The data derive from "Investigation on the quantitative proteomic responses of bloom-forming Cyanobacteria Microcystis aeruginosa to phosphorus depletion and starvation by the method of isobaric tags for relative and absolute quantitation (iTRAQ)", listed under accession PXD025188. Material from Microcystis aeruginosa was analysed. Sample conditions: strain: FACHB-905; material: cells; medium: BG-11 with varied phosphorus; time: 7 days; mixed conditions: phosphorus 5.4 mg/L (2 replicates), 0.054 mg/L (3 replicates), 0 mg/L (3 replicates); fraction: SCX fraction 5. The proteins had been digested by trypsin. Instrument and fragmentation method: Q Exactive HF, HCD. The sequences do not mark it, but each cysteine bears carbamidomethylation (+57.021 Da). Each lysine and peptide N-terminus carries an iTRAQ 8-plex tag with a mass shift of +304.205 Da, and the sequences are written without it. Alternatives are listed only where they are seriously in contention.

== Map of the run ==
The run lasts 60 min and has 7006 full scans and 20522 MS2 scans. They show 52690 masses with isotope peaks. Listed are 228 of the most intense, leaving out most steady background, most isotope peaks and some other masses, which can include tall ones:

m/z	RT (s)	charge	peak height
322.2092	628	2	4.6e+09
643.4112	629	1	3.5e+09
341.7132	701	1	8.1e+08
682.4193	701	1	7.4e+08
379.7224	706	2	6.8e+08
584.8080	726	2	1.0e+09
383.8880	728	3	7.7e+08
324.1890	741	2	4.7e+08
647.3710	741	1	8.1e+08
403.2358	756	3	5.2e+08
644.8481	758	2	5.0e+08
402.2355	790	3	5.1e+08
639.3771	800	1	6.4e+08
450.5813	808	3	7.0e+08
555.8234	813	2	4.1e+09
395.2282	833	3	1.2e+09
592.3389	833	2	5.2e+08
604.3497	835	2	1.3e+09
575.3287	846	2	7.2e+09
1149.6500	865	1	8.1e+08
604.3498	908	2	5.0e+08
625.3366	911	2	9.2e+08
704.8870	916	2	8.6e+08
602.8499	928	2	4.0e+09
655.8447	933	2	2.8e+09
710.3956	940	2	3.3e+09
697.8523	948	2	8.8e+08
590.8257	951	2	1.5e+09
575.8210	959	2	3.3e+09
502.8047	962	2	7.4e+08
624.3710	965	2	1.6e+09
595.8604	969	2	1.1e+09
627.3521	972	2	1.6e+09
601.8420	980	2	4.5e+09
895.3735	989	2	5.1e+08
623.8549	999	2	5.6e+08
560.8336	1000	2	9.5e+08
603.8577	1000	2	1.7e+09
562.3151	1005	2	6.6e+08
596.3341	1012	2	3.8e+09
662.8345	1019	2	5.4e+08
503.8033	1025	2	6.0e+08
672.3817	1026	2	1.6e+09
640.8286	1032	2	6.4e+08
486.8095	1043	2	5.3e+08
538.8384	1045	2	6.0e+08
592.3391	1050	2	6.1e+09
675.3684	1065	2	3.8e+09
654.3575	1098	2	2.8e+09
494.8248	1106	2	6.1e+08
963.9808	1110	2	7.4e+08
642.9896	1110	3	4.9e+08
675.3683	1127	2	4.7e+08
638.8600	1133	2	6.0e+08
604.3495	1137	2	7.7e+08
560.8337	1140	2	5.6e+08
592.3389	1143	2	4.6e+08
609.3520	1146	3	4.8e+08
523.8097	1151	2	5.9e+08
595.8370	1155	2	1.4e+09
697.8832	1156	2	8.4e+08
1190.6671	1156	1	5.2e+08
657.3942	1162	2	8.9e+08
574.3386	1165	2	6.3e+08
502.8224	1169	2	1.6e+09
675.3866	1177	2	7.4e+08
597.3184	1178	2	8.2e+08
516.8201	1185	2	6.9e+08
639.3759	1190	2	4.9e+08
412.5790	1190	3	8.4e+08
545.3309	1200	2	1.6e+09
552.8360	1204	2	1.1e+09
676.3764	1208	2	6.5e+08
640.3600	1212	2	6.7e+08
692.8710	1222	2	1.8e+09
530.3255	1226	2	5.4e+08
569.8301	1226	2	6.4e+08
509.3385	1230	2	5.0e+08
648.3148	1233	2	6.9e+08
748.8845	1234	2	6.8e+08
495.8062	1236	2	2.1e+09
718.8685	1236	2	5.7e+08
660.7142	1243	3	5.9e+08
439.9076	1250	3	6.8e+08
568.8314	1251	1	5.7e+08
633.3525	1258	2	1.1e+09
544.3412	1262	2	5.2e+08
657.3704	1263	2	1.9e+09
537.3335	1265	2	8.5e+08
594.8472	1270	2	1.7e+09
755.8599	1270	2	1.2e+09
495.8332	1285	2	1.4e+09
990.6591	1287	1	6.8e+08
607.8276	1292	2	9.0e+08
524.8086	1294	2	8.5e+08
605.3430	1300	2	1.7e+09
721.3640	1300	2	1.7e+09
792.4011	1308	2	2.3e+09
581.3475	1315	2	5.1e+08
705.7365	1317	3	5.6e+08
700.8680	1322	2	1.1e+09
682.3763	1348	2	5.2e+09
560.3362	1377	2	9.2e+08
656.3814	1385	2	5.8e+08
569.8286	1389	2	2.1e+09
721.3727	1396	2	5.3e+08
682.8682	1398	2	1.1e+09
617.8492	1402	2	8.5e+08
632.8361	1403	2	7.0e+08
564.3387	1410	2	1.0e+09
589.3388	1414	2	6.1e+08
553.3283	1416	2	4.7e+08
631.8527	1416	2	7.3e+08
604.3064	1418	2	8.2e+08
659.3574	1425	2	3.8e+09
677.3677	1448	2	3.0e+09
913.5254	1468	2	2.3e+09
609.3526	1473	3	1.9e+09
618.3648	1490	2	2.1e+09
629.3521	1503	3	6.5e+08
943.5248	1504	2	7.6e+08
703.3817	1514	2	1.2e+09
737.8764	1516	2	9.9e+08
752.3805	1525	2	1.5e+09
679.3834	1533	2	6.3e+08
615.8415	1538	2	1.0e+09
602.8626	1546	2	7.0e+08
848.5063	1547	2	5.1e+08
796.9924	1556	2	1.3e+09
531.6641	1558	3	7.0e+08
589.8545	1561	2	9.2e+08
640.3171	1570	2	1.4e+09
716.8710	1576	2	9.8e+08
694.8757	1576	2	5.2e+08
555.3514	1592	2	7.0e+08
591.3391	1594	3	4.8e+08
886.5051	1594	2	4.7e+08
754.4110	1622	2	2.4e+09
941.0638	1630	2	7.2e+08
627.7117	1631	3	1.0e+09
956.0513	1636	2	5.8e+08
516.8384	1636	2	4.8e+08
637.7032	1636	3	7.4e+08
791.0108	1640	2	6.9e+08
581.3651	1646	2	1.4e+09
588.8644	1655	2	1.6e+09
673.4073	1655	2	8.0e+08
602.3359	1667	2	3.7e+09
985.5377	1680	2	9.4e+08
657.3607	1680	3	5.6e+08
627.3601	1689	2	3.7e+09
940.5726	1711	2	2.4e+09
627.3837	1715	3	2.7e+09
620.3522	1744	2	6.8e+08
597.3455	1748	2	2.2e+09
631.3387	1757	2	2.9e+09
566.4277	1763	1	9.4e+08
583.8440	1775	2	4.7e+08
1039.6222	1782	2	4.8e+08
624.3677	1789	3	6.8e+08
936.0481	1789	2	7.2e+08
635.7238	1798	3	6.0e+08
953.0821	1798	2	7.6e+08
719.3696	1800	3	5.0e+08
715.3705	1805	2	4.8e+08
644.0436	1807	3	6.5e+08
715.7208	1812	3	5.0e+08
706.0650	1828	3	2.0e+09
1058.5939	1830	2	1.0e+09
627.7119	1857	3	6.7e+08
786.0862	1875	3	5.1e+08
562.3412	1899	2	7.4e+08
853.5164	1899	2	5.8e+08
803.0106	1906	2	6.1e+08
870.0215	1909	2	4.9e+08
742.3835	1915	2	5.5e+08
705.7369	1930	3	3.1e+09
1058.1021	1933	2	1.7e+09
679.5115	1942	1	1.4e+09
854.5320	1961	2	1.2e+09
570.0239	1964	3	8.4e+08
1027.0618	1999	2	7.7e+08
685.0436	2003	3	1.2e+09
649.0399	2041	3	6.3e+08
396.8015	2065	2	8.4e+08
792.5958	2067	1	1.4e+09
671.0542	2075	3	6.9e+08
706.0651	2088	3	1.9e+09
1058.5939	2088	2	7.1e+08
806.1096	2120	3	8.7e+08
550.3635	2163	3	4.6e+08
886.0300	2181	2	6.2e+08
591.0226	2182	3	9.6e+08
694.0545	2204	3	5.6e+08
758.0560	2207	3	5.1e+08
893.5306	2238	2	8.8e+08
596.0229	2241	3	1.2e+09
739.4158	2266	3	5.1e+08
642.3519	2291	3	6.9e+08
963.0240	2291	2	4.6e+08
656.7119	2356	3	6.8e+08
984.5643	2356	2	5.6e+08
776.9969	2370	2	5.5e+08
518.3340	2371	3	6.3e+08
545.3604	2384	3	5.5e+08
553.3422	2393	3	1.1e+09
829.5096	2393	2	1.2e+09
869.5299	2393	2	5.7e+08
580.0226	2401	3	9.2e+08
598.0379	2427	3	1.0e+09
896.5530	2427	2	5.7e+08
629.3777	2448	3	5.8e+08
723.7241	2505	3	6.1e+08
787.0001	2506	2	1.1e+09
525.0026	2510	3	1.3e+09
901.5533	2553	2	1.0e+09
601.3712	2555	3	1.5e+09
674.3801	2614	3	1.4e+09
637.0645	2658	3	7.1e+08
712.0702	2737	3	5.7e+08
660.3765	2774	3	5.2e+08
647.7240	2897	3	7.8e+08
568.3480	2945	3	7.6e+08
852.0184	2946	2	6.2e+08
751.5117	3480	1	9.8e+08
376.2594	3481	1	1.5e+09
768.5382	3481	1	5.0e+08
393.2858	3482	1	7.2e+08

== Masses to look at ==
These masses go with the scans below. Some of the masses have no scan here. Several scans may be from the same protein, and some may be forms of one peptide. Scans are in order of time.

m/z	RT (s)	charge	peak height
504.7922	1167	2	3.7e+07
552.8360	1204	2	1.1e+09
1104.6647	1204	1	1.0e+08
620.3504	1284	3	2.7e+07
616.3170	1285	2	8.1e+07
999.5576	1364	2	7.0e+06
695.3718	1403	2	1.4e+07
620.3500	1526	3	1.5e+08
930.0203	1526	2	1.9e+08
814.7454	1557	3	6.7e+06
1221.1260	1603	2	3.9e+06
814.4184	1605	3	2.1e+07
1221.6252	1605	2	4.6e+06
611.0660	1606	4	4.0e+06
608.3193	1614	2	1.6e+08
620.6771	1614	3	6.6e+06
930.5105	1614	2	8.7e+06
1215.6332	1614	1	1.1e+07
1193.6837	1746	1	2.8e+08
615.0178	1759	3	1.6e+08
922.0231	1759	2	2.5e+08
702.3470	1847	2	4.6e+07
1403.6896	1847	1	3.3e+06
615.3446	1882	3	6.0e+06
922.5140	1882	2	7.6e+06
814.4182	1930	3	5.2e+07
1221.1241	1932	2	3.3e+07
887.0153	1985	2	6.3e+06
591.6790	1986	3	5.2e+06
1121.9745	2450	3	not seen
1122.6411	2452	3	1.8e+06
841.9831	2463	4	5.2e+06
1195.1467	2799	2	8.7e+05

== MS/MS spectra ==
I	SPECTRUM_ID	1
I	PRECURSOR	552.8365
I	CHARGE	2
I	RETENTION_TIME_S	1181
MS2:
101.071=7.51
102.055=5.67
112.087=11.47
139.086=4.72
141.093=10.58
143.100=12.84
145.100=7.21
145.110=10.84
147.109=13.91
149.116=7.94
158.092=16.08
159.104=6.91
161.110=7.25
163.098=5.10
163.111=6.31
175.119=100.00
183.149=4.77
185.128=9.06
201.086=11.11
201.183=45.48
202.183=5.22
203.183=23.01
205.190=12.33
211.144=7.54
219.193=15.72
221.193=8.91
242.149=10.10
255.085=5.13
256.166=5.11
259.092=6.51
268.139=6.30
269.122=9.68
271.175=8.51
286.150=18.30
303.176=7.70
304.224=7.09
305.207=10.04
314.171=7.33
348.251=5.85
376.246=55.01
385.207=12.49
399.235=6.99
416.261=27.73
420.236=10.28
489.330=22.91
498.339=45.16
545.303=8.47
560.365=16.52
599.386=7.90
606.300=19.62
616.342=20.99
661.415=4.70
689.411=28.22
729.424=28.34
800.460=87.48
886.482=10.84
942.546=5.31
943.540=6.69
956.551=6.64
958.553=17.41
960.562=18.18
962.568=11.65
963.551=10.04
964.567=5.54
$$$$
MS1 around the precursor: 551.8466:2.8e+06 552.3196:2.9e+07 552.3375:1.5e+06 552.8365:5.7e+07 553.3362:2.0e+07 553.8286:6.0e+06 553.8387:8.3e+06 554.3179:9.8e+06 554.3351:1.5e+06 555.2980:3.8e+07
Identified fragments: y(1) +R (175.119), y(2) +Q (303.176), y(3) +I (416.261), y(4) +E (545.303), y(5) +A (616.342), y(6) +I (729.424), b(1) +A (376.246), b(2) +I (489.330), b(3) +A (560.365), b(4) +E (689.411), y(1)-NH3 (158.092), y(2)-NH3 (286.150), y(3)-NH3 (399.235), a(1) (348.251), a(4) (661.415), internal IAE (314.171), imm Q (101.071), imm E (102.055), imm R-NH3 (112.087)
Best candidate: AIAEIQR [strong]; or ALAELQR [very weak]

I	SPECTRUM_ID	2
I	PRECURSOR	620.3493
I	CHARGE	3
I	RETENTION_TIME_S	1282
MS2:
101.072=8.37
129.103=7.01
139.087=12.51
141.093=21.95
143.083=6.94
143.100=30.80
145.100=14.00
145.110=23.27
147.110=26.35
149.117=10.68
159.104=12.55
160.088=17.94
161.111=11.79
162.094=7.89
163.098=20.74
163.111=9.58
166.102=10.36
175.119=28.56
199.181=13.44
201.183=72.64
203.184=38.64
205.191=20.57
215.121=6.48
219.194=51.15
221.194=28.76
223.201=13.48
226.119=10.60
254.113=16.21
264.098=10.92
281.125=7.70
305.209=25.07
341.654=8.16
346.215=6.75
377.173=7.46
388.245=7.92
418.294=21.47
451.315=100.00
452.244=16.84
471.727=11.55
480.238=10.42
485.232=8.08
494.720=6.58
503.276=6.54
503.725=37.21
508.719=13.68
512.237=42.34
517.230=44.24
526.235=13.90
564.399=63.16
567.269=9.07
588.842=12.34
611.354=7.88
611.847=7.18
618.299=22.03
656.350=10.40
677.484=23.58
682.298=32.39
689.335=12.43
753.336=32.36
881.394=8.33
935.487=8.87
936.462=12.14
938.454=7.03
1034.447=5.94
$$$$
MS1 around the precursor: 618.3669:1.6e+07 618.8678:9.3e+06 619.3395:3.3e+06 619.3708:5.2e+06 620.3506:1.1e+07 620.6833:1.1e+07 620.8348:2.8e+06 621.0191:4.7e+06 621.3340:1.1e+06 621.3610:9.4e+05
Identified fragments: y(1) +K (451.315), y(2) +L (564.399), y(3) +L (677.484), b(1) +M(+15.99) (452.244), b(2) +D (567.269), b(3) +D (682.298), b(4) +A (753.336), b(5) +Q (881.394), b(2)-CH4SO (503.276), b(3)-CH4SO (618.299), b(4)-CH4SO (689.335), imm Q (101.072), tag ion (305.209)
Best candidate: M(+15.99)DDAQTSLLLK [very strong]

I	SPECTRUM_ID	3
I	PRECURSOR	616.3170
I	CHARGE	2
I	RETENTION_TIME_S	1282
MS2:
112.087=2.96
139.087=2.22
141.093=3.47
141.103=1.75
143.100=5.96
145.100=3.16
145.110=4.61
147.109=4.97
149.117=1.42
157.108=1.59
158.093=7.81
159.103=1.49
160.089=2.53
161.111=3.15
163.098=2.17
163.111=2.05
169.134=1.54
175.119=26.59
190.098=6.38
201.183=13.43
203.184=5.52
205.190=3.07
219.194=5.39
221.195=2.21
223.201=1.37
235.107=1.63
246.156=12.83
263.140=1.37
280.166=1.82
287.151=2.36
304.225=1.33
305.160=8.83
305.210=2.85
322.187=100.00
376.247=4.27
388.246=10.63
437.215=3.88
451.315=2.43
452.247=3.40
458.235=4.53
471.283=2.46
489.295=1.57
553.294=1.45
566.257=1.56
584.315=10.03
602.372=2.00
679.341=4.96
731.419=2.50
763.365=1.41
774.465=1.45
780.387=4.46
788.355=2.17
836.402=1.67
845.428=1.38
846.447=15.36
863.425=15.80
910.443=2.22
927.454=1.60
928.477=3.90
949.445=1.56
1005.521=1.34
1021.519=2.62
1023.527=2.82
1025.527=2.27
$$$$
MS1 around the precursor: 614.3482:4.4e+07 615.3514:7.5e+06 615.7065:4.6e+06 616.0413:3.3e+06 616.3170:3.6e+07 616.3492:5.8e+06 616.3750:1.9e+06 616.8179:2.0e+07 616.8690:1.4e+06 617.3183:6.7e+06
Identified fragments: y(1) +R (175.119), y(2) +F (322.187), y(3) +D (437.215), y(4) +E (566.257), y(5) +I (679.341), y(6) +T (780.387), b(1) +M(+15.99) (452.247), b(2) +T (553.294), b(5) +IED (910.443), y(1)-H2O (157.108), y(1)-NH3 (158.093), y(2)-NH3 (305.160), y(6)-NH3 (763.365), b(2)-CH4SO (489.295), b(4)-CH4SO (731.419), b(5)-CH4SO (846.447), precursor-CH4SO++ (584.315), imm R-NH3 (112.087), tag ion (305.210)
Best candidate: M(+15.99)TIEDFR [very strong]

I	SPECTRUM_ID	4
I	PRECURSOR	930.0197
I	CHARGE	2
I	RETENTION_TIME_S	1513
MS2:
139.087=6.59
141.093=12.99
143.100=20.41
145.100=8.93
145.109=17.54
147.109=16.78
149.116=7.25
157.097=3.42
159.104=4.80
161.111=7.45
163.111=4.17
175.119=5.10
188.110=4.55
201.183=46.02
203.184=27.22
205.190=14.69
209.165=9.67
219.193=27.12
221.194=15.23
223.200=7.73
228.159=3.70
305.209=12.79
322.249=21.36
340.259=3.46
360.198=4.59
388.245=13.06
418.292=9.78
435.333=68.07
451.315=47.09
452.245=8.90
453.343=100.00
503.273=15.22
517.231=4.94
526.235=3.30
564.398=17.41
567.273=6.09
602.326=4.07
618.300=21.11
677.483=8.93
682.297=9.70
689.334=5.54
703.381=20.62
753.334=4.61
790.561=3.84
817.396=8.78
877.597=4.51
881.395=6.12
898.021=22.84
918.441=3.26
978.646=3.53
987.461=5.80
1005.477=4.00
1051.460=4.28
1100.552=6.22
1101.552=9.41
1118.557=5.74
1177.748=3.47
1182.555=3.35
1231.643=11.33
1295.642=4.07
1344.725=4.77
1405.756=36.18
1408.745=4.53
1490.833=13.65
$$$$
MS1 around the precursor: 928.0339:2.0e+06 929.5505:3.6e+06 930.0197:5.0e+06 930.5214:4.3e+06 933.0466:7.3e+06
Same neutral mass as scan 2, at another charge, but 4 min later. Shared peaks include that scan's b(1), b(2), b(3), b(4), b(5), y(1), y(2) and y(3).
Identified fragments: y(1) +K (451.315), y(2) +L (564.398), y(3) +L (677.483), y(4) +L (790.561), y(5) +S (877.597), y(6) +T (978.646), y(8) +AQ (1177.748), b(1) +M(+15.99) (452.245), b(2) +D (567.273), b(3) +D (682.297), b(4) +A (753.334), b(5) +Q (881.395), b(8) +TSL (1182.555), b(9) +L (1295.642), b(2)-CH4SO (503.273), b(3)-CH4SO (618.300), b(4)-CH4SO (689.334), b(5)-CH4SO (817.396), b(6)-CH4SO (918.441), b(7)-CH4SO (1005.477), b(7)-H2O (1051.460), b(8)-CH4SO (1118.557), b(9)-CH4SO (1231.643), b(10)-CH4SO (1344.725), precursor-CH4SO++ (898.021), tag ion (305.209)
Best candidate: M(+15.99)DDAQTSLLLK [very strong]

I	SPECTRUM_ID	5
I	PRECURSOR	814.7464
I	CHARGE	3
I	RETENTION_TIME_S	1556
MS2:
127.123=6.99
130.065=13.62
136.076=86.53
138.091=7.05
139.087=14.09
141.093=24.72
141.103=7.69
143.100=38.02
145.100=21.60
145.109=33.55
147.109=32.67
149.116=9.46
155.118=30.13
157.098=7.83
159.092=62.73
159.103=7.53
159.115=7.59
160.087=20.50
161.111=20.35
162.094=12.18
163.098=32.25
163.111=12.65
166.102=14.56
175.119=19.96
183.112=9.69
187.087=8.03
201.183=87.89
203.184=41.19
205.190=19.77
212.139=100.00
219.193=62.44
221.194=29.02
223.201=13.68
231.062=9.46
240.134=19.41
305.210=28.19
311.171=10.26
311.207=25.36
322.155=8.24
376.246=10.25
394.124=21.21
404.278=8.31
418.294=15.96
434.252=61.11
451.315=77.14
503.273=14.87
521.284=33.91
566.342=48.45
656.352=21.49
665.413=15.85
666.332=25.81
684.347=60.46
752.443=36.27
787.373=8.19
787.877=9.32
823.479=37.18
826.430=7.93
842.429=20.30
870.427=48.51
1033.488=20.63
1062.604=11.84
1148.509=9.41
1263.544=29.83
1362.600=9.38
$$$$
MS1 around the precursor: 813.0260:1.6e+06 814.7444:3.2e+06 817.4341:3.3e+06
Identified fragments: y(1) +K (451.315), y(2) +D (566.342), y(3) +V (665.413), y(4) +S (752.443), y(5) +A (823.479), b(1) +E (434.252), b(2) +S (521.284), b(3) +Y (684.347), b(4) +W (870.427), b(5) +Y (1033.488), b(6) +N(+0.98) (1148.509), b(7) +D (1263.544), b(8) +V (1362.600), y(8)-H2O (1062.604), b(2)-H2O (503.273), b(3)-H2O (666.332), a(3) (656.352), a(4) (842.429), internal VG (157.098), internal N(+0.98)D (231.062), internal YN(+0.98)D (394.124), imm Y (136.076), imm W (159.092), tag ion (305.210)
Best candidate: ESYWYN(+0.98)DVGTVASVDK [very strong]

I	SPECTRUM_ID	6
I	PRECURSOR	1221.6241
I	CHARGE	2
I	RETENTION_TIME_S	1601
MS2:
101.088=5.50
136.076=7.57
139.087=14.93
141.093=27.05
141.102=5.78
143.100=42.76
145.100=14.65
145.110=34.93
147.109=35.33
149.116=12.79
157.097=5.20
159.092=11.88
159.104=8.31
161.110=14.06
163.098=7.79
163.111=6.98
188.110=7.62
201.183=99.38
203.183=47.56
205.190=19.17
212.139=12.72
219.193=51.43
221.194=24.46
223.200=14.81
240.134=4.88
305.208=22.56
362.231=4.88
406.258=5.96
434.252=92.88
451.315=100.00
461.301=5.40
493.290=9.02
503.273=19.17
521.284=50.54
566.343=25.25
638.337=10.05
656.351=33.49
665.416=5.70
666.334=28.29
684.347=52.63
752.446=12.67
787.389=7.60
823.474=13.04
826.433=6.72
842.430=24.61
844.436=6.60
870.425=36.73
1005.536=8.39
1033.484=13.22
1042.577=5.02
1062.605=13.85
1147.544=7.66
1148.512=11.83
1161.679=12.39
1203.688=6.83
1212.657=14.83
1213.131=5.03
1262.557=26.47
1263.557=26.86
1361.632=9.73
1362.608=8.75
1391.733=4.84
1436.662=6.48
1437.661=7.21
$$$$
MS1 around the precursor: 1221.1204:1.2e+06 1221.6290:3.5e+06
Identified fragments: y(1) +K (451.315), y(2) +D (566.343), y(3) +V (665.416), y(4) +S (752.446), y(5) +A (823.474), b(1) +E (434.252), b(2) +S (521.284), b(3) +Y (684.347), b(4) +W (870.425), b(5) +Y (1033.484), b(6) +N (1147.544), b(7) +D (1262.557), b(8) +V (1361.632), y(8)-H2O (1062.605), y(9)-H2O (1161.679), y(11)-NH3 (1391.733), b(2)-H2O (503.273), b(3)-H2O (666.334), a(1) (406.258), a(2) (493.290), a(3) (656.351), a(4) (842.430), internal VG (157.097), imm Y (136.076), imm W (159.092), tag ion (305.208), b(7) M+1 (1263.557)
Best candidate: ESYWYNDVGTVASVDK isolated at M+1 [very strong]

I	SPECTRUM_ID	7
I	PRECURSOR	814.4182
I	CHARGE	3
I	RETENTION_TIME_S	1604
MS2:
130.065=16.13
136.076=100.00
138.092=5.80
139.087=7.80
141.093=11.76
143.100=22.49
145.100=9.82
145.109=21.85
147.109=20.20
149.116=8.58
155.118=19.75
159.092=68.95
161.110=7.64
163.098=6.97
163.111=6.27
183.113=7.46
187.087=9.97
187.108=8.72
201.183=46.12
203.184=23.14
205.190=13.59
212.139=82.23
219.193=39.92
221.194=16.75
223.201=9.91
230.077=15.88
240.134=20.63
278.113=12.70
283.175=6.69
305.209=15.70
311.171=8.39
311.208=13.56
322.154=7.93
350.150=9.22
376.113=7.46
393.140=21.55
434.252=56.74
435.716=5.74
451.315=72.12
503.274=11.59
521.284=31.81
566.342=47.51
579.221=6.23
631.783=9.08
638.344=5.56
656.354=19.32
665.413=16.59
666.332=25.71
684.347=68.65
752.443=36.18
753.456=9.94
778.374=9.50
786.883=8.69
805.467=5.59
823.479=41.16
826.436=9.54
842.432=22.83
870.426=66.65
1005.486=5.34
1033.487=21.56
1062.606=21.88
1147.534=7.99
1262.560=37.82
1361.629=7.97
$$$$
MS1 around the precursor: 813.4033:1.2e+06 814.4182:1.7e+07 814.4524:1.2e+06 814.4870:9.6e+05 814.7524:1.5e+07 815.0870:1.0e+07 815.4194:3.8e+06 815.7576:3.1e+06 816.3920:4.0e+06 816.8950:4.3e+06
Relative to scan 5, the neutral mass is about 0.98 Da lighter. Recurring here: that scan's b(3), b(4), b(5), y(1), y(2), y(3), y(4) and y(5). Shifted by that mass: scan 5's b(6) to 1147.534, b(7) to 1262.560, b(8) to 1361.629.
Identified fragments: y(1) +K (451.315), y(2) +D (566.342), y(3) +V (665.413), y(4) +S (752.443), y(5) +A (823.479), b(1) +E (434.252), b(2) +S (521.284), b(3) +Y (684.347), b(4) +W (870.426), b(5) +Y (1033.487), b(6) +N (1147.534), b(7) +D (1262.560), b(8) +V (1361.629), y(5)-H2O (805.467), y(8)-H2O (1062.606), b(2)-H2O (503.274), b(3)-H2O (666.332), a(3) (656.354), a(4) (842.432), internal SV (187.108), internal ND (230.077), internal YN (278.113), internal YW-CO (322.154), internal YW (350.150), internal YND (393.140), internal WYND (579.221), imm Y (136.076), imm W (159.092), tag ion (305.209)
Best candidate: ESYWYNDVGTVASVDK [very strong]

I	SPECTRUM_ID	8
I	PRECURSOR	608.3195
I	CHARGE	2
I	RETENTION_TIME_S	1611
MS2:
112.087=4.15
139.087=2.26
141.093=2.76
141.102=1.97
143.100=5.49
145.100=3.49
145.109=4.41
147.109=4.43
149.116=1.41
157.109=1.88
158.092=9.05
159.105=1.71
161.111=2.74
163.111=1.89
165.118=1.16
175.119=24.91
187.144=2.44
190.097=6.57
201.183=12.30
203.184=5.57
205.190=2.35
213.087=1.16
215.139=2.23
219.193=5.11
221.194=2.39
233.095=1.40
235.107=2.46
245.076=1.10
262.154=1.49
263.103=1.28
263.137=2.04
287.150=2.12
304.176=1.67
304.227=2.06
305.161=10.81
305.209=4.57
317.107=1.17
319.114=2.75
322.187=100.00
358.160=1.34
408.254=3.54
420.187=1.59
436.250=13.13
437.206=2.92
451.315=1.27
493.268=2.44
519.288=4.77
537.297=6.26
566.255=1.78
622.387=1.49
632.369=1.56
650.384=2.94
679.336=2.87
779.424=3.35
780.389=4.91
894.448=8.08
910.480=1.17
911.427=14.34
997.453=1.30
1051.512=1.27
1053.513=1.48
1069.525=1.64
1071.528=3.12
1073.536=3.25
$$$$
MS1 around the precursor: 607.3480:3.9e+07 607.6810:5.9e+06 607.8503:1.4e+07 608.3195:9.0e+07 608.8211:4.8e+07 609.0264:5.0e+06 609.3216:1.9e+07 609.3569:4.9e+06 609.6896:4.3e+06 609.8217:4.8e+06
Relative to scan 3, this peptide measures about 16.00 Da lighter. Recurring here: scan 3's y(1), y(2), y(3), y(4), y(5) and y(6). Moved by the same mass: scan 3's b(1) to 436.250, b(2) to 537.297, b(5) to 894.448.
Identified fragments: y(1) +R (175.119), y(2) +F (322.187), y(3) +D (437.206), y(4) +E (566.255), y(5) +I (679.336), y(6) +T (780.389), b(1) +M (436.250), b(2) +T (537.297), b(3) +I (650.384), b(4) +E (779.424), b(5) +D (894.448), y(1)-H2O (157.109), y(1)-NH3 (158.092), y(2)-H2O (304.176), y(2)-NH3 (305.161), y(3)-NH3 (420.187), b(2)-H2O (519.288), b(3)-H2O (632.369), a(1) (408.254), a(3) (622.387), internal TI-CO (187.144), internal TI (215.139), internal DF-CO (235.107), internal ED (245.076), internal DF (263.103), internal IED (358.160), imm R-NH3 (112.087), tag ion (305.209)
Best candidate: MTIEDFR [very strong]

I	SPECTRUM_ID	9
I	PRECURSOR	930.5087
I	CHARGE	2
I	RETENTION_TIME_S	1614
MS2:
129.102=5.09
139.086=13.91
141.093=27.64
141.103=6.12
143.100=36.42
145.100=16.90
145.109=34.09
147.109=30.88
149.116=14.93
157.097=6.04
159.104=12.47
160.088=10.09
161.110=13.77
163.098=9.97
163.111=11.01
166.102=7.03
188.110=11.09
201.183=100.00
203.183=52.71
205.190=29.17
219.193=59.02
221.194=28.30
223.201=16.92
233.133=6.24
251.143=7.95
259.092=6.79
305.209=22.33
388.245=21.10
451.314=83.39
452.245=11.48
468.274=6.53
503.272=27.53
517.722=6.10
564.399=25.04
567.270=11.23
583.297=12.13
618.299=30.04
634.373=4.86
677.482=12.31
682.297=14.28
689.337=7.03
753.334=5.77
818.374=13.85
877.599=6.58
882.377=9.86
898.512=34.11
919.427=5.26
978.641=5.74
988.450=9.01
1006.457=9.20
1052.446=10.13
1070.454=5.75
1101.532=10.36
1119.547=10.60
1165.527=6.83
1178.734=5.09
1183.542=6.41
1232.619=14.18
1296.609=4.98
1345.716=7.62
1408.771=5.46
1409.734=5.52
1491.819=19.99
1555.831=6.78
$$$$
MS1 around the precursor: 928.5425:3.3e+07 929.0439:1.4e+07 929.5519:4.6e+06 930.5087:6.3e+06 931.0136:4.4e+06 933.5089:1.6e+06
Against scan 2, the neutral mass is about 0.98 Da heavier. Shared peaks include that scan's b(1), b(2), b(3), b(4), y(1), y(2) and y(3). Moved by the same mass: that scan's b(5) to 882.377.
Identified fragments: y(1) +K (451.314), y(2) +L (564.399), y(3) +L (677.482), y(5) +SL (877.599), y(6) +T (978.641), y(8) +AQ(+0.98) (1178.734), y(10) +DD (1408.771), b(1) +M(+15.99) (452.245), b(2) +D (567.270), b(3) +D (682.297), b(4) +A (753.334), b(5) +Q(+0.98) (882.377), b(7) +TS (1070.454), b(8) +L (1183.542), b(9) +L (1296.609), b(2)-CH4SO (503.272), b(3)-CH4SO (618.299), b(4)-CH4SO (689.337), b(5)-CH4SO (818.374), b(6)-CH4SO (919.427), b(7)-CH4SO (1006.457), b(7)-H2O (1052.446), b(8)-CH4SO (1119.547), b(8)-H2O (1165.527), b(9)-CH4SO (1232.619), precursor-CH4SO++ (898.512), tag ion (305.209)
Best candidate: M(+15.99)DDAQ(+0.98)TSLLLK [very strong]

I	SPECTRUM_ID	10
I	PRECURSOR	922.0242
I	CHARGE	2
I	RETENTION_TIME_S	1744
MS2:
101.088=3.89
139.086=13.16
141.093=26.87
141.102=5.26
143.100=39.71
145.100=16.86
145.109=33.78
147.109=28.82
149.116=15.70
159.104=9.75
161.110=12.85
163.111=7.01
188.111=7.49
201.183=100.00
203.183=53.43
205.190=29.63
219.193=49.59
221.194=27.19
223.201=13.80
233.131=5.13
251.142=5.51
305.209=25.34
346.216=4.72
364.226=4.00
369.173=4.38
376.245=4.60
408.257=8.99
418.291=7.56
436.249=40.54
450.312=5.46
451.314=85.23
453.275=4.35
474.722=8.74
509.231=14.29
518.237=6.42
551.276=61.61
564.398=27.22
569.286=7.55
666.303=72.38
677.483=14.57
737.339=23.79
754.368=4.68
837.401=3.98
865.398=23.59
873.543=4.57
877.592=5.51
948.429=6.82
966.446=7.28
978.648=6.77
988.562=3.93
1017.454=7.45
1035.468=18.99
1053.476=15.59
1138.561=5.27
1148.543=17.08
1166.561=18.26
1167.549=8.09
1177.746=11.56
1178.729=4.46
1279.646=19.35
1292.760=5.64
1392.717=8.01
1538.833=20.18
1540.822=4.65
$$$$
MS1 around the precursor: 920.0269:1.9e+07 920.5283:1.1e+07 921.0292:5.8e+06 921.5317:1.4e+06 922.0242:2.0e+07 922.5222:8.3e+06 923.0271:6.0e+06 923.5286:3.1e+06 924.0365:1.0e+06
Compared with scan 4, the neutral mass is about 15.99 Da lighter. The peaks in common include that scan's y(1), y(2), y(3), y(5), y(6) and y(8). Moved by the same mass: scan 4's b(1) to 436.249, b(2) to 551.276, b(3) to 666.303, b(4) to 737.339, b(5) to 865.398.
Identified fragments: y(1) +K (451.314), y(2) +L (564.398), y(3) +L (677.483), y(5) +SL (877.592), y(6) +T (978.648), y(8) +AQ (1177.746), y(9) +D (1292.760), b(1) +M (436.249), b(2) +D (551.276), b(3) +D (666.303), b(4) +A (737.339), b(5) +Q (865.398), b(6) +T (966.446), b(7) +S (1053.476), b(8) +L (1166.561), b(9) +L (1279.646), b(10) +L (1392.717), b(6)-H2O (948.429), b(7)-H2O (1035.468), b(8)-H2O (1148.543), a(1) (408.257), a(5) (837.401), a(8) (1138.561), tag ion (305.209)
Best candidate: MDDAQTSLLLK [very strong]

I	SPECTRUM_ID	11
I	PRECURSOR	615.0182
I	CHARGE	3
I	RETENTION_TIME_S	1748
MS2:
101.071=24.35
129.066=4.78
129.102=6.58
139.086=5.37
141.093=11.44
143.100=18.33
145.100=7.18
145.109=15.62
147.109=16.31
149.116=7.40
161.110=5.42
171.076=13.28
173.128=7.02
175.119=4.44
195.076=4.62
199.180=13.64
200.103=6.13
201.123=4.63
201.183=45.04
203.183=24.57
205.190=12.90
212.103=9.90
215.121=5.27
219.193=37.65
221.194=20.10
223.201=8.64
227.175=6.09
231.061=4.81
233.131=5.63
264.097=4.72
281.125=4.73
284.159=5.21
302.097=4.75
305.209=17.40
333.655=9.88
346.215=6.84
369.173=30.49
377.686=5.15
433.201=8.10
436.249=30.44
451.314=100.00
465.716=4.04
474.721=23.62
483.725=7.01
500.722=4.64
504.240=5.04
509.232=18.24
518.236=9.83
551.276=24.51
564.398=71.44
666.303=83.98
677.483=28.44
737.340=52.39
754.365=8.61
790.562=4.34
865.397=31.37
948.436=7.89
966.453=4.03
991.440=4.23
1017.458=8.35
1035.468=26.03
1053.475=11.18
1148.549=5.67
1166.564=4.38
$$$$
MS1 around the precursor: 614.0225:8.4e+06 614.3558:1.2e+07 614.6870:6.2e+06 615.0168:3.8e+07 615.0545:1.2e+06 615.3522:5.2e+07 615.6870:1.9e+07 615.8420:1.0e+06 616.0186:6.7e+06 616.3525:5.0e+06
The same neutral mass as scan 10, at another charge and at about the same time. The peaks in common include that scan's b(3), b(4), b(5), b(7), b(8), y(1), y(2) and y(3).
Identified fragments: y(1) +K (451.314), y(2) +L (564.398), y(3) +L (677.483), y(4) +L (790.562), b(1) +M (436.249), b(2) +D (551.276), b(3) +D (666.303), b(4) +A (737.340), b(5) +Q (865.397), b(7) +TS (1053.475), b(8) +L (1166.564), b(6)-H2O (948.436), b(7)-H2O (1035.468), b(8)-H2O (1148.549), internal SL-CO (173.128), internal LL-CO (199.180), internal AQ (200.103), internal SL (201.123), internal LL (227.175), internal DD (231.061), internal DDA (302.097), imm Q (101.071), tag ion (305.209)
Best candidate: MDDAQTSLLLK [very strong]

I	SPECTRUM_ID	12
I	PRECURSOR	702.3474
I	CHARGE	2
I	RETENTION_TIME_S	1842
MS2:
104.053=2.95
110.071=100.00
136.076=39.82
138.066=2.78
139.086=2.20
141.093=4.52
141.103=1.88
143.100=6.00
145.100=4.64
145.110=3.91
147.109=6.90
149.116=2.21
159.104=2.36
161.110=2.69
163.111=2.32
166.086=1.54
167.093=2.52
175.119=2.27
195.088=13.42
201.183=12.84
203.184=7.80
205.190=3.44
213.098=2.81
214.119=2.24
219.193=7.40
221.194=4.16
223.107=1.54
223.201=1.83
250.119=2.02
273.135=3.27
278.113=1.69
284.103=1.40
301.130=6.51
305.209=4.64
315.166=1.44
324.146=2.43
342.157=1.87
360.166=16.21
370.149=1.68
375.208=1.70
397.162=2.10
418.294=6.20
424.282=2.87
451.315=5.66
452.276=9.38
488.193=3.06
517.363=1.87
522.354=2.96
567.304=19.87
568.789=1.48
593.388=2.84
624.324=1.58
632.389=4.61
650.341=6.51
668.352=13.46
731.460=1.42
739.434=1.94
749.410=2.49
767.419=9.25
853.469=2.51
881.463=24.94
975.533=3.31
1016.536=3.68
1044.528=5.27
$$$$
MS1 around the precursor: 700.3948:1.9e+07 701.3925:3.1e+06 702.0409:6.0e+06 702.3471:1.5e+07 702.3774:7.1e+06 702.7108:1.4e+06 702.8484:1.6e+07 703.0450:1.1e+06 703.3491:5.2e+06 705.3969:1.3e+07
Identified fragments: y(1) +F (166.086), y(2) +G (223.107), y(3) +H (360.166), b(1) +F (452.276), b(2) +D (567.304), b(3) +T (668.352), b(4) +V (767.419), b(5) +N (881.463), b(6) +Y (1044.528), y(3)-H2O (342.157), b(3)-H2O (650.341), b(4)-H2O (749.410), a(1) (424.282), a(5) (853.469), a(6) (1016.536), internal HG-CO (167.093), internal HG (195.088), internal VN (214.119), internal NY-CO (250.119), internal YH-CO (273.135), internal NY (278.113), internal YH (301.130), internal TVN (315.166), imm H (110.071), imm Y (136.076), tag ion (305.209)
Best candidate: FDTVNYHGF [very strong]

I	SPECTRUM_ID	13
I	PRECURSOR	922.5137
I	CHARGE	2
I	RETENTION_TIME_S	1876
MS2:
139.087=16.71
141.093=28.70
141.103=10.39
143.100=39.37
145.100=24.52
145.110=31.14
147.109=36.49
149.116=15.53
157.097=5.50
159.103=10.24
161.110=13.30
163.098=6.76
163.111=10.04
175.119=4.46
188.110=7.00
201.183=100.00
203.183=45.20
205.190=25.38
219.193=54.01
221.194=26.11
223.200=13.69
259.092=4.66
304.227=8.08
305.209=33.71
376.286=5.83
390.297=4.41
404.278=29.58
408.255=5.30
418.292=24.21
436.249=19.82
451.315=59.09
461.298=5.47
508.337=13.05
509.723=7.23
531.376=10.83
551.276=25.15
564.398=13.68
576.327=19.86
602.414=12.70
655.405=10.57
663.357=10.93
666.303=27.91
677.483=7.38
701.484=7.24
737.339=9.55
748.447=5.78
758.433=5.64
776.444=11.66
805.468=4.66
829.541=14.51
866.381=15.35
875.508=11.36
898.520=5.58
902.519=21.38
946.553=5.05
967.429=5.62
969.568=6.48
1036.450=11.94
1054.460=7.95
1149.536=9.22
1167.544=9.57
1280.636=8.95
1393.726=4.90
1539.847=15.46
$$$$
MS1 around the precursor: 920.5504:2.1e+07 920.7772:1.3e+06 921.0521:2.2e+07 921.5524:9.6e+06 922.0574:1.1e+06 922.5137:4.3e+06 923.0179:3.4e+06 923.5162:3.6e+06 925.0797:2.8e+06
Against scan 10, this peptide measures about 0.98 Da heavier. The peaks in common include scan 10's b(1), b(2), b(3), b(4), y(1), y(2) and y(3). Shifted by that mass: scan 10's b(5) to 866.381, b(6) to 967.429, b(7) to 1054.460, b(8) to 1167.544, b(9) to 1280.636.
Identified fragments: y(1) +K (451.315), y(2) +L (564.398), y(3) +L (677.483), b(1) +M (436.249), b(2) +D (551.276), b(3) +D (666.303), b(4) +A (737.339), b(5) +Q(+0.98) (866.381), b(6) +T (967.429), b(7) +S (1054.460), b(8) +L (1167.544), b(9) +L (1280.636), b(7)-H2O (1036.450), b(8)-H2O (1149.536), a(1) (408.255), tag ion (305.209)
Best candidate: MDDAQ(+0.98)TSLLLK [very strong]

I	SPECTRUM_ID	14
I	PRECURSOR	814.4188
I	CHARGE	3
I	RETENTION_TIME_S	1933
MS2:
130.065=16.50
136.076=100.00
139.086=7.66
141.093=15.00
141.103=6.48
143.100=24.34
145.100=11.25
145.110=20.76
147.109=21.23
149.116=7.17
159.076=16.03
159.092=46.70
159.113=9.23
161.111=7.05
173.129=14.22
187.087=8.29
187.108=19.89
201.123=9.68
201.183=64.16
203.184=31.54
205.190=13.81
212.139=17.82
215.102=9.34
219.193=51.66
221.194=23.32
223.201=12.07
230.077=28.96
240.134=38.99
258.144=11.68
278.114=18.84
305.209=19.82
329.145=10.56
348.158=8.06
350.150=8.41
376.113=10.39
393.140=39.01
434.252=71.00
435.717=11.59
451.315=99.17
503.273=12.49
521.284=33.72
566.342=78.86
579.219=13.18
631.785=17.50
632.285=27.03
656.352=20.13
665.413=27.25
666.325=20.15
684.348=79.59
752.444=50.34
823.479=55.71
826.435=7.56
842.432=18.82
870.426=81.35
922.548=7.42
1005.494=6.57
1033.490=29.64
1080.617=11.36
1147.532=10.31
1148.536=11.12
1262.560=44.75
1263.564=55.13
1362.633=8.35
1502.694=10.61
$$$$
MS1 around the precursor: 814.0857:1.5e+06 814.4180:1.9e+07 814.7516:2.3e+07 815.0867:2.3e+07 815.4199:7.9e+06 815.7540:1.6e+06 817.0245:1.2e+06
The same precursor as scan 7, but 5 min later. Shared peaks include scan 7's b(5), b(6), b(7), y(1), y(2), y(3), y(4) and y(5).
Identified fragments: y(1) +K (451.315), y(2) +D (566.342), y(3) +V (665.413), y(4) +S (752.444), y(5) +A (823.479), y(6) +V (922.548), y(8) +GT (1080.617), b(1) +E (434.252), b(2) +S (521.284), b(3) +Y (684.348), b(4) +W (870.426), b(5) +Y (1033.490), b(6) +N (1147.532), b(7) +D (1262.560), b(2)-H2O (503.273), a(3) (656.352), a(4) (842.432), a(5) (1005.494), internal GT (159.076), internal SV-CO (159.113), internal TV-CO (173.129), internal SV (187.108), internal TV (201.123), internal DV (215.102), internal ND (230.077), internal VGT-H2O (240.134), internal VGT (258.144), internal YN (278.114), internal NDV (329.145), internal YW (350.150), internal YND (393.140), internal WYND (579.219), imm Y (136.076), imm W (159.092), tag ion (305.209), b(6) M+1 (1148.536), b(7) M+1 (1263.564)
Best candidate: ESYWYNDVGTVASVDK [very strong]

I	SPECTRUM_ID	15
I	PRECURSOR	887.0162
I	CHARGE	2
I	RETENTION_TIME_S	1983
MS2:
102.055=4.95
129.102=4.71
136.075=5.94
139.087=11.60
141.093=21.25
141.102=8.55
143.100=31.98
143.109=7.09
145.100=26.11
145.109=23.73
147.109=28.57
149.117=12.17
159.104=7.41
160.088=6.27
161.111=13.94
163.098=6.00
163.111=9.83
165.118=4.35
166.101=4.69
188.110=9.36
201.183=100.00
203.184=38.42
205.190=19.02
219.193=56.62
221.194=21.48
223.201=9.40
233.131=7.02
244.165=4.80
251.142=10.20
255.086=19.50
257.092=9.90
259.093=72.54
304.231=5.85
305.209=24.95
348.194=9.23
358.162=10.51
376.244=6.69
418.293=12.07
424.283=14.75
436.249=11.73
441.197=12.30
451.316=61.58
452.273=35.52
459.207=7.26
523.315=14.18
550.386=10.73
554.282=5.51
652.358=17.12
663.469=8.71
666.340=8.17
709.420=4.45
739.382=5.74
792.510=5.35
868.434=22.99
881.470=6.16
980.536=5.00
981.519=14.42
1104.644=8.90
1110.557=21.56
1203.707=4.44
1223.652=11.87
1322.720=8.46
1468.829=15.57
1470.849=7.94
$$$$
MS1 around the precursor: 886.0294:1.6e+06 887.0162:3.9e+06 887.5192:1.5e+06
Identified fragments: y(1) +K (451.316), y(2) +V (550.386), y(3) +L (663.469), y(4) +E (792.510), b(1) +F (452.273), b(2) +A (523.315), b(3) +E (652.358), b(4) +S (739.382), b(5) +E (868.434), b(6) +L (981.519), b(7) +E (1110.557), b(8) +L (1223.652), b(9) +V (1322.720), y(7)-NH3 (1104.644), a(1) (424.283), internal ESEL (459.207), imm E (102.055), tag ion (305.209)
Best candidate: FAESELELVK [very strong]

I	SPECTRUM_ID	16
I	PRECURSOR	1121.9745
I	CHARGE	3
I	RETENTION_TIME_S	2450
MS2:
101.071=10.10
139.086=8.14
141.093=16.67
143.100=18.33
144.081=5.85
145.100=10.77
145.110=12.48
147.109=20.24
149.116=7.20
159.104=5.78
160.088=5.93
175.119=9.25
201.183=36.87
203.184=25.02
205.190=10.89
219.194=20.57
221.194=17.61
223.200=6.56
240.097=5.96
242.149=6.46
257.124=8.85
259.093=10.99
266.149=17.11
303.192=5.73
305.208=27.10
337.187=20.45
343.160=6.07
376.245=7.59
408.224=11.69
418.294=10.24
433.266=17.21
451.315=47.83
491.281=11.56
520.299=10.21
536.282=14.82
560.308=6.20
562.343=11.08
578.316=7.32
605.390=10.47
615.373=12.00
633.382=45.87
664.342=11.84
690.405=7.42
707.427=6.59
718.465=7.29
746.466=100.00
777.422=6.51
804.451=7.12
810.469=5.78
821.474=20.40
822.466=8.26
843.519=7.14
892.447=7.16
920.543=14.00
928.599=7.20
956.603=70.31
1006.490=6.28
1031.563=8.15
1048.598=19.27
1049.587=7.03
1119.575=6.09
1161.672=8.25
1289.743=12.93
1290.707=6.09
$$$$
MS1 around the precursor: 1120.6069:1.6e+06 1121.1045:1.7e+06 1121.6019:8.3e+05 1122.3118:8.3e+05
Identified fragments: y(1) +K (451.315), y(3) +QQ (707.427), y(4) +N (821.474), y(5) +V (920.543), y(6) +Q (1048.598), y(7) +I (1161.672), y(8) +Q (1289.743), b(1) +Q (433.266), b(2) +S (520.299), b(3) +L (633.382), b(4) +I (746.466), b(5) +P (843.519), b(6) +L (956.603), y(2)-NH3 (562.343), y(3)-NH3 (690.405), y(4)-NH3 (804.451), y(6)-NH3 (1031.563), b(3)-H2O (615.373), a(3) (605.390), internal QI (242.149), internal QQ (257.124), internal PPA (266.149), internal PPAA (337.187), internal IDN (343.160), internal PPAAA (408.224), internal PPAAAQ (536.282), imm Q (101.071), tag ion (305.208)
Best candidate: QSLIPLPPAAAQQIDNIQIQVNQQK [very strong]

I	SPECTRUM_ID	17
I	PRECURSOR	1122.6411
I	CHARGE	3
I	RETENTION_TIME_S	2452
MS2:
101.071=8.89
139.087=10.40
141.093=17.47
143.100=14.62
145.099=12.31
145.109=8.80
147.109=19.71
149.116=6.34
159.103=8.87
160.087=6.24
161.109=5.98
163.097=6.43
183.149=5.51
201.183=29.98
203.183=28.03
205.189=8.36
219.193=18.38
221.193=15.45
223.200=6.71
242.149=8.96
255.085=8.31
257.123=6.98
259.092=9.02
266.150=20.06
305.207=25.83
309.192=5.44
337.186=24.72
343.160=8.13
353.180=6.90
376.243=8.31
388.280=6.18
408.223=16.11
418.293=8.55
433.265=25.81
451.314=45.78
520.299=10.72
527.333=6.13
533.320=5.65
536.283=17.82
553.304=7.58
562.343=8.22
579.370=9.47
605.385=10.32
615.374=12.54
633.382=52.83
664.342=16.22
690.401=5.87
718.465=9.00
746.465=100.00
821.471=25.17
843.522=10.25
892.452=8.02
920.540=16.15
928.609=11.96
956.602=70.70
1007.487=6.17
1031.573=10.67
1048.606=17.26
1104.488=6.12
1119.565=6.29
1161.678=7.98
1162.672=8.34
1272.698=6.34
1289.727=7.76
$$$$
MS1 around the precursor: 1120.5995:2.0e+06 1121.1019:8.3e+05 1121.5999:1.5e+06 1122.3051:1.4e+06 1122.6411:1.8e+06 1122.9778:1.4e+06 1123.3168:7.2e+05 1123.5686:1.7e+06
Identified fragments: y(1) +K (451.314), y(2) +Q (579.370), y(4) +NQ (821.471), y(5) +V (920.540), y(6) +Q (1048.606), y(7) +I (1161.678), y(8) +Q (1289.727), b(1) +Q (433.265), b(2) +S (520.299), b(3) +L (633.382), b(4) +I (746.465), b(5) +P (843.522), b(6) +L (956.602), y(2)-NH3 (562.343), y(3)-NH3 (690.401), y(6)-NH3 (1031.573), y(8)-NH3 (1272.698), b(3)-H2O (615.374), a(3) (605.385), a(4) (718.465), a(6) (928.609), internal QI (242.149), internal QQ (257.123), internal PPA (266.150), internal PPAA (337.186), internal IDN (343.160), internal PPAAA (408.223), imm Q (101.071), tag ion (305.207), y(7) M+1 (1162.672)
Best candidate: QSLIPLPPAAAQQIDNIQIQVNQQK isolated at M+2 [moderate]; or QSLIPLPPAAAQQIDN(+0.98)IQIQVNQQK isolated at M+1 [very weak]

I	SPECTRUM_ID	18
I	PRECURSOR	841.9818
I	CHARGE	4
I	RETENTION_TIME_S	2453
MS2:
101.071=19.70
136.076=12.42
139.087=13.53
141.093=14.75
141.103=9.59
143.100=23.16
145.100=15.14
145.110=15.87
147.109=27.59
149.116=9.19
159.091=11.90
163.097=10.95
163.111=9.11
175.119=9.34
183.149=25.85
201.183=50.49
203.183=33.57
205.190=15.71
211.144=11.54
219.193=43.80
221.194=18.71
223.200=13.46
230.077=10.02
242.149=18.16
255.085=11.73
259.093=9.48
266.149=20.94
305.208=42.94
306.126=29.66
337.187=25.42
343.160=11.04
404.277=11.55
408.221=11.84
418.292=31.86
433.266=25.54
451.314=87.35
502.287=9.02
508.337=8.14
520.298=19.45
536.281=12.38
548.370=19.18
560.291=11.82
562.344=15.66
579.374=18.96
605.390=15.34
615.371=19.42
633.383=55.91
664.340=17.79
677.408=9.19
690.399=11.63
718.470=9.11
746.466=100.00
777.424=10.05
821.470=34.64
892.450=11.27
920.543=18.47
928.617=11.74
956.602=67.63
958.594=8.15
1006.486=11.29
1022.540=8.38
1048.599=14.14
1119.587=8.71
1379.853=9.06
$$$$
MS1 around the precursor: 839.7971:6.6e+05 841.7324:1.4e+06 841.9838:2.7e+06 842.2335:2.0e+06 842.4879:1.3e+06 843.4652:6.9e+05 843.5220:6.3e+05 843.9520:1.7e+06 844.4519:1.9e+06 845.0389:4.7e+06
Identified fragments: y(1) +K (451.314), y(2) +Q (579.374), y(4) +NQ (821.470), y(5) +V (920.543), y(6) +Q (1048.599), b(1) +Q (433.266), b(2) +S (520.298), b(3) +L (633.383), b(4) +I (746.466), b(6) +PL (956.602), y(2)-NH3 (562.344), y(3)-NH3 (690.399), b(2)-H2O (502.287), b(3)-H2O (615.371), a(3) (605.390), a(4) (718.470), internal PPA (266.149), internal PPAA (337.187), internal IDN (343.160), internal PPAAA (408.221), internal PPAAAQ (536.281), imm Q (101.071), tag ion (305.208)
Best candidate: QSLIPLPPAAAQQIDNIQIQVNQQK isolated at M+1 [weak]; or QSLIPLPPAAAQQIDN(+0.98)IQIQVNQQK [very weak]; or QSLIPLPPAAAQ(+0.98)QIDNIQIQVNQQK [very weak]; or QSLIPLPPAAAQQ(+0.98)IDNIQIQVNQQK [very weak]

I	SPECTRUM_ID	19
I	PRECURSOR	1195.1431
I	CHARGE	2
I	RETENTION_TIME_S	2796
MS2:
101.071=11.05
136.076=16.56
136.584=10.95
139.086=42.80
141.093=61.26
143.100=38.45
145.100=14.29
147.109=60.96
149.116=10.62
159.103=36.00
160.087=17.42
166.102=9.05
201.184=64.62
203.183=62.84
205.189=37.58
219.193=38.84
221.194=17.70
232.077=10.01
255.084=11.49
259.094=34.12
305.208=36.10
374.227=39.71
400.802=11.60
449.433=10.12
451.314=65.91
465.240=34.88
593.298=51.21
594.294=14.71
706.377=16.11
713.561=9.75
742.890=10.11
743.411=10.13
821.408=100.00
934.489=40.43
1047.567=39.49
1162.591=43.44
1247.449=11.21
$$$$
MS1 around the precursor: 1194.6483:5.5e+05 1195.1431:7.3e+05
Identified fragments: y(1) +K (451.314), y(3) +YQ(+0.98) (743.411), b(1) +C (465.240), b(2) +Q (593.298), b(3) +I (706.377), b(4) +D (821.408), b(5) +L (934.489), b(6) +I (1047.567), b(7) +D (1162.591), imm Q (101.071), imm Y (136.076), tag ion (305.208)
Best candidate: CQIDLIDLLEEYQ(+0.98)K [weak]; or CQIDLIDLLEEYQK isolated at M+1 [very weak]

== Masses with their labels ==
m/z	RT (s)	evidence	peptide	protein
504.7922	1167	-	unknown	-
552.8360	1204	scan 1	AIAEIQR	YlqD protein (B0JJ00)
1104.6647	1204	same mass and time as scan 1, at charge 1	AIAEIQR	YlqD protein (B0JJ00)
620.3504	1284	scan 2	M(+15.99)DDAQTSLLLK	YlqD protein (B0JJ00)
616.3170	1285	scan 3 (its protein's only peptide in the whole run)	M(+15.99)TIEDFR	rfbB (rests on one peptide)
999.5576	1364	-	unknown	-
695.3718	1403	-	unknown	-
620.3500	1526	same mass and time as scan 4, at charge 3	M(+15.99)DDAQTSLLLK	YlqD protein (B0JJ00)
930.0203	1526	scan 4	M(+15.99)DDAQTSLLLK	YlqD protein (B0JJ00)
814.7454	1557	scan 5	ESYWYN(+0.98)DVGTVASVDK	psaE
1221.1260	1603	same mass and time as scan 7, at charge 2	ESYWYNDVGTVASVDK	psaE
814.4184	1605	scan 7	ESYWYNDVGTVASVDK	psaE
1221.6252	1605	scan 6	ESYWYNDVGTVASVDK isolated at M+1	psaE
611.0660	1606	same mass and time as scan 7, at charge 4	ESYWYNDVGTVASVDK	psaE
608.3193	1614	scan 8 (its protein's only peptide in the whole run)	MTIEDFR	rfbB (rests on one peptide)
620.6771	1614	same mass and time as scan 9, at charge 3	M(+15.99)DDAQ(+0.98)TSLLLK	YlqD protein (B0JJ00)
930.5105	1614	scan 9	M(+15.99)DDAQ(+0.98)TSLLLK	YlqD protein (B0JJ00)
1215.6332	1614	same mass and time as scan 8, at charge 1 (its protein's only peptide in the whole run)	MTIEDFR	rfbB (rests on one peptide)
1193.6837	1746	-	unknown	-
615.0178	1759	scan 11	MDDAQTSLLLK	YlqD protein (B0JJ00)
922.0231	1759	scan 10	MDDAQTSLLLK	YlqD protein (B0JJ00)
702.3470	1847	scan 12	FDTVNYHGF	psaE
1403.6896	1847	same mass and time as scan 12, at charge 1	FDTVNYHGF	psaE
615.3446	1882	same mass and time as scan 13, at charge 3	MDDAQ(+0.98)TSLLLK	YlqD protein (B0JJ00)
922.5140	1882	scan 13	MDDAQ(+0.98)TSLLLK	YlqD protein (B0JJ00)
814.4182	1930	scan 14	ESYWYNDVGTVASVDK	psaE
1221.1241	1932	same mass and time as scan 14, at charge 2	ESYWYNDVGTVASVDK	psaE
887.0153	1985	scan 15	FAESELELVK	psaE
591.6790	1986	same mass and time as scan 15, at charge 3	FAESELELVK	psaE
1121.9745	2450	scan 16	QSLIPLPPAAAQQIDNIQIQVNQQK	YlqD protein (B0JJ00)
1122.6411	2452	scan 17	QSLIPLPPAAAQQIDNIQIQVNQQK isolated at M+2 (uncertain)	YlqD protein (B0JJ00)
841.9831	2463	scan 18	QSLIPLPPAAAQQIDNIQIQVNQQK isolated at M+1 (uncertain)	YlqD protein (B0JJ00)
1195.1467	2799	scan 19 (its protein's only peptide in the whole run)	CQIDLIDLLEEYQ(+0.98)K (uncertain)	Thylakoid-associated protein (B0JK67) (rests on one peptide)

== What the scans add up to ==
- Scans 1, 2, 4, 9, 10, 11, 13, 16, 17 and 18: 3 peptides of YlqD protein (MAE_58860, B0JJ00). These scans cover residues 1-11 and 53-84 of its 149 residues.
- Scans 5, 6, 7, 12, 14 and 15: 3 peptides of Photosystem I reaction center subunit IV (psaE, B0JLH8). These scans cover residues 16-31, 42-50 and 62-71 of its 77 residues.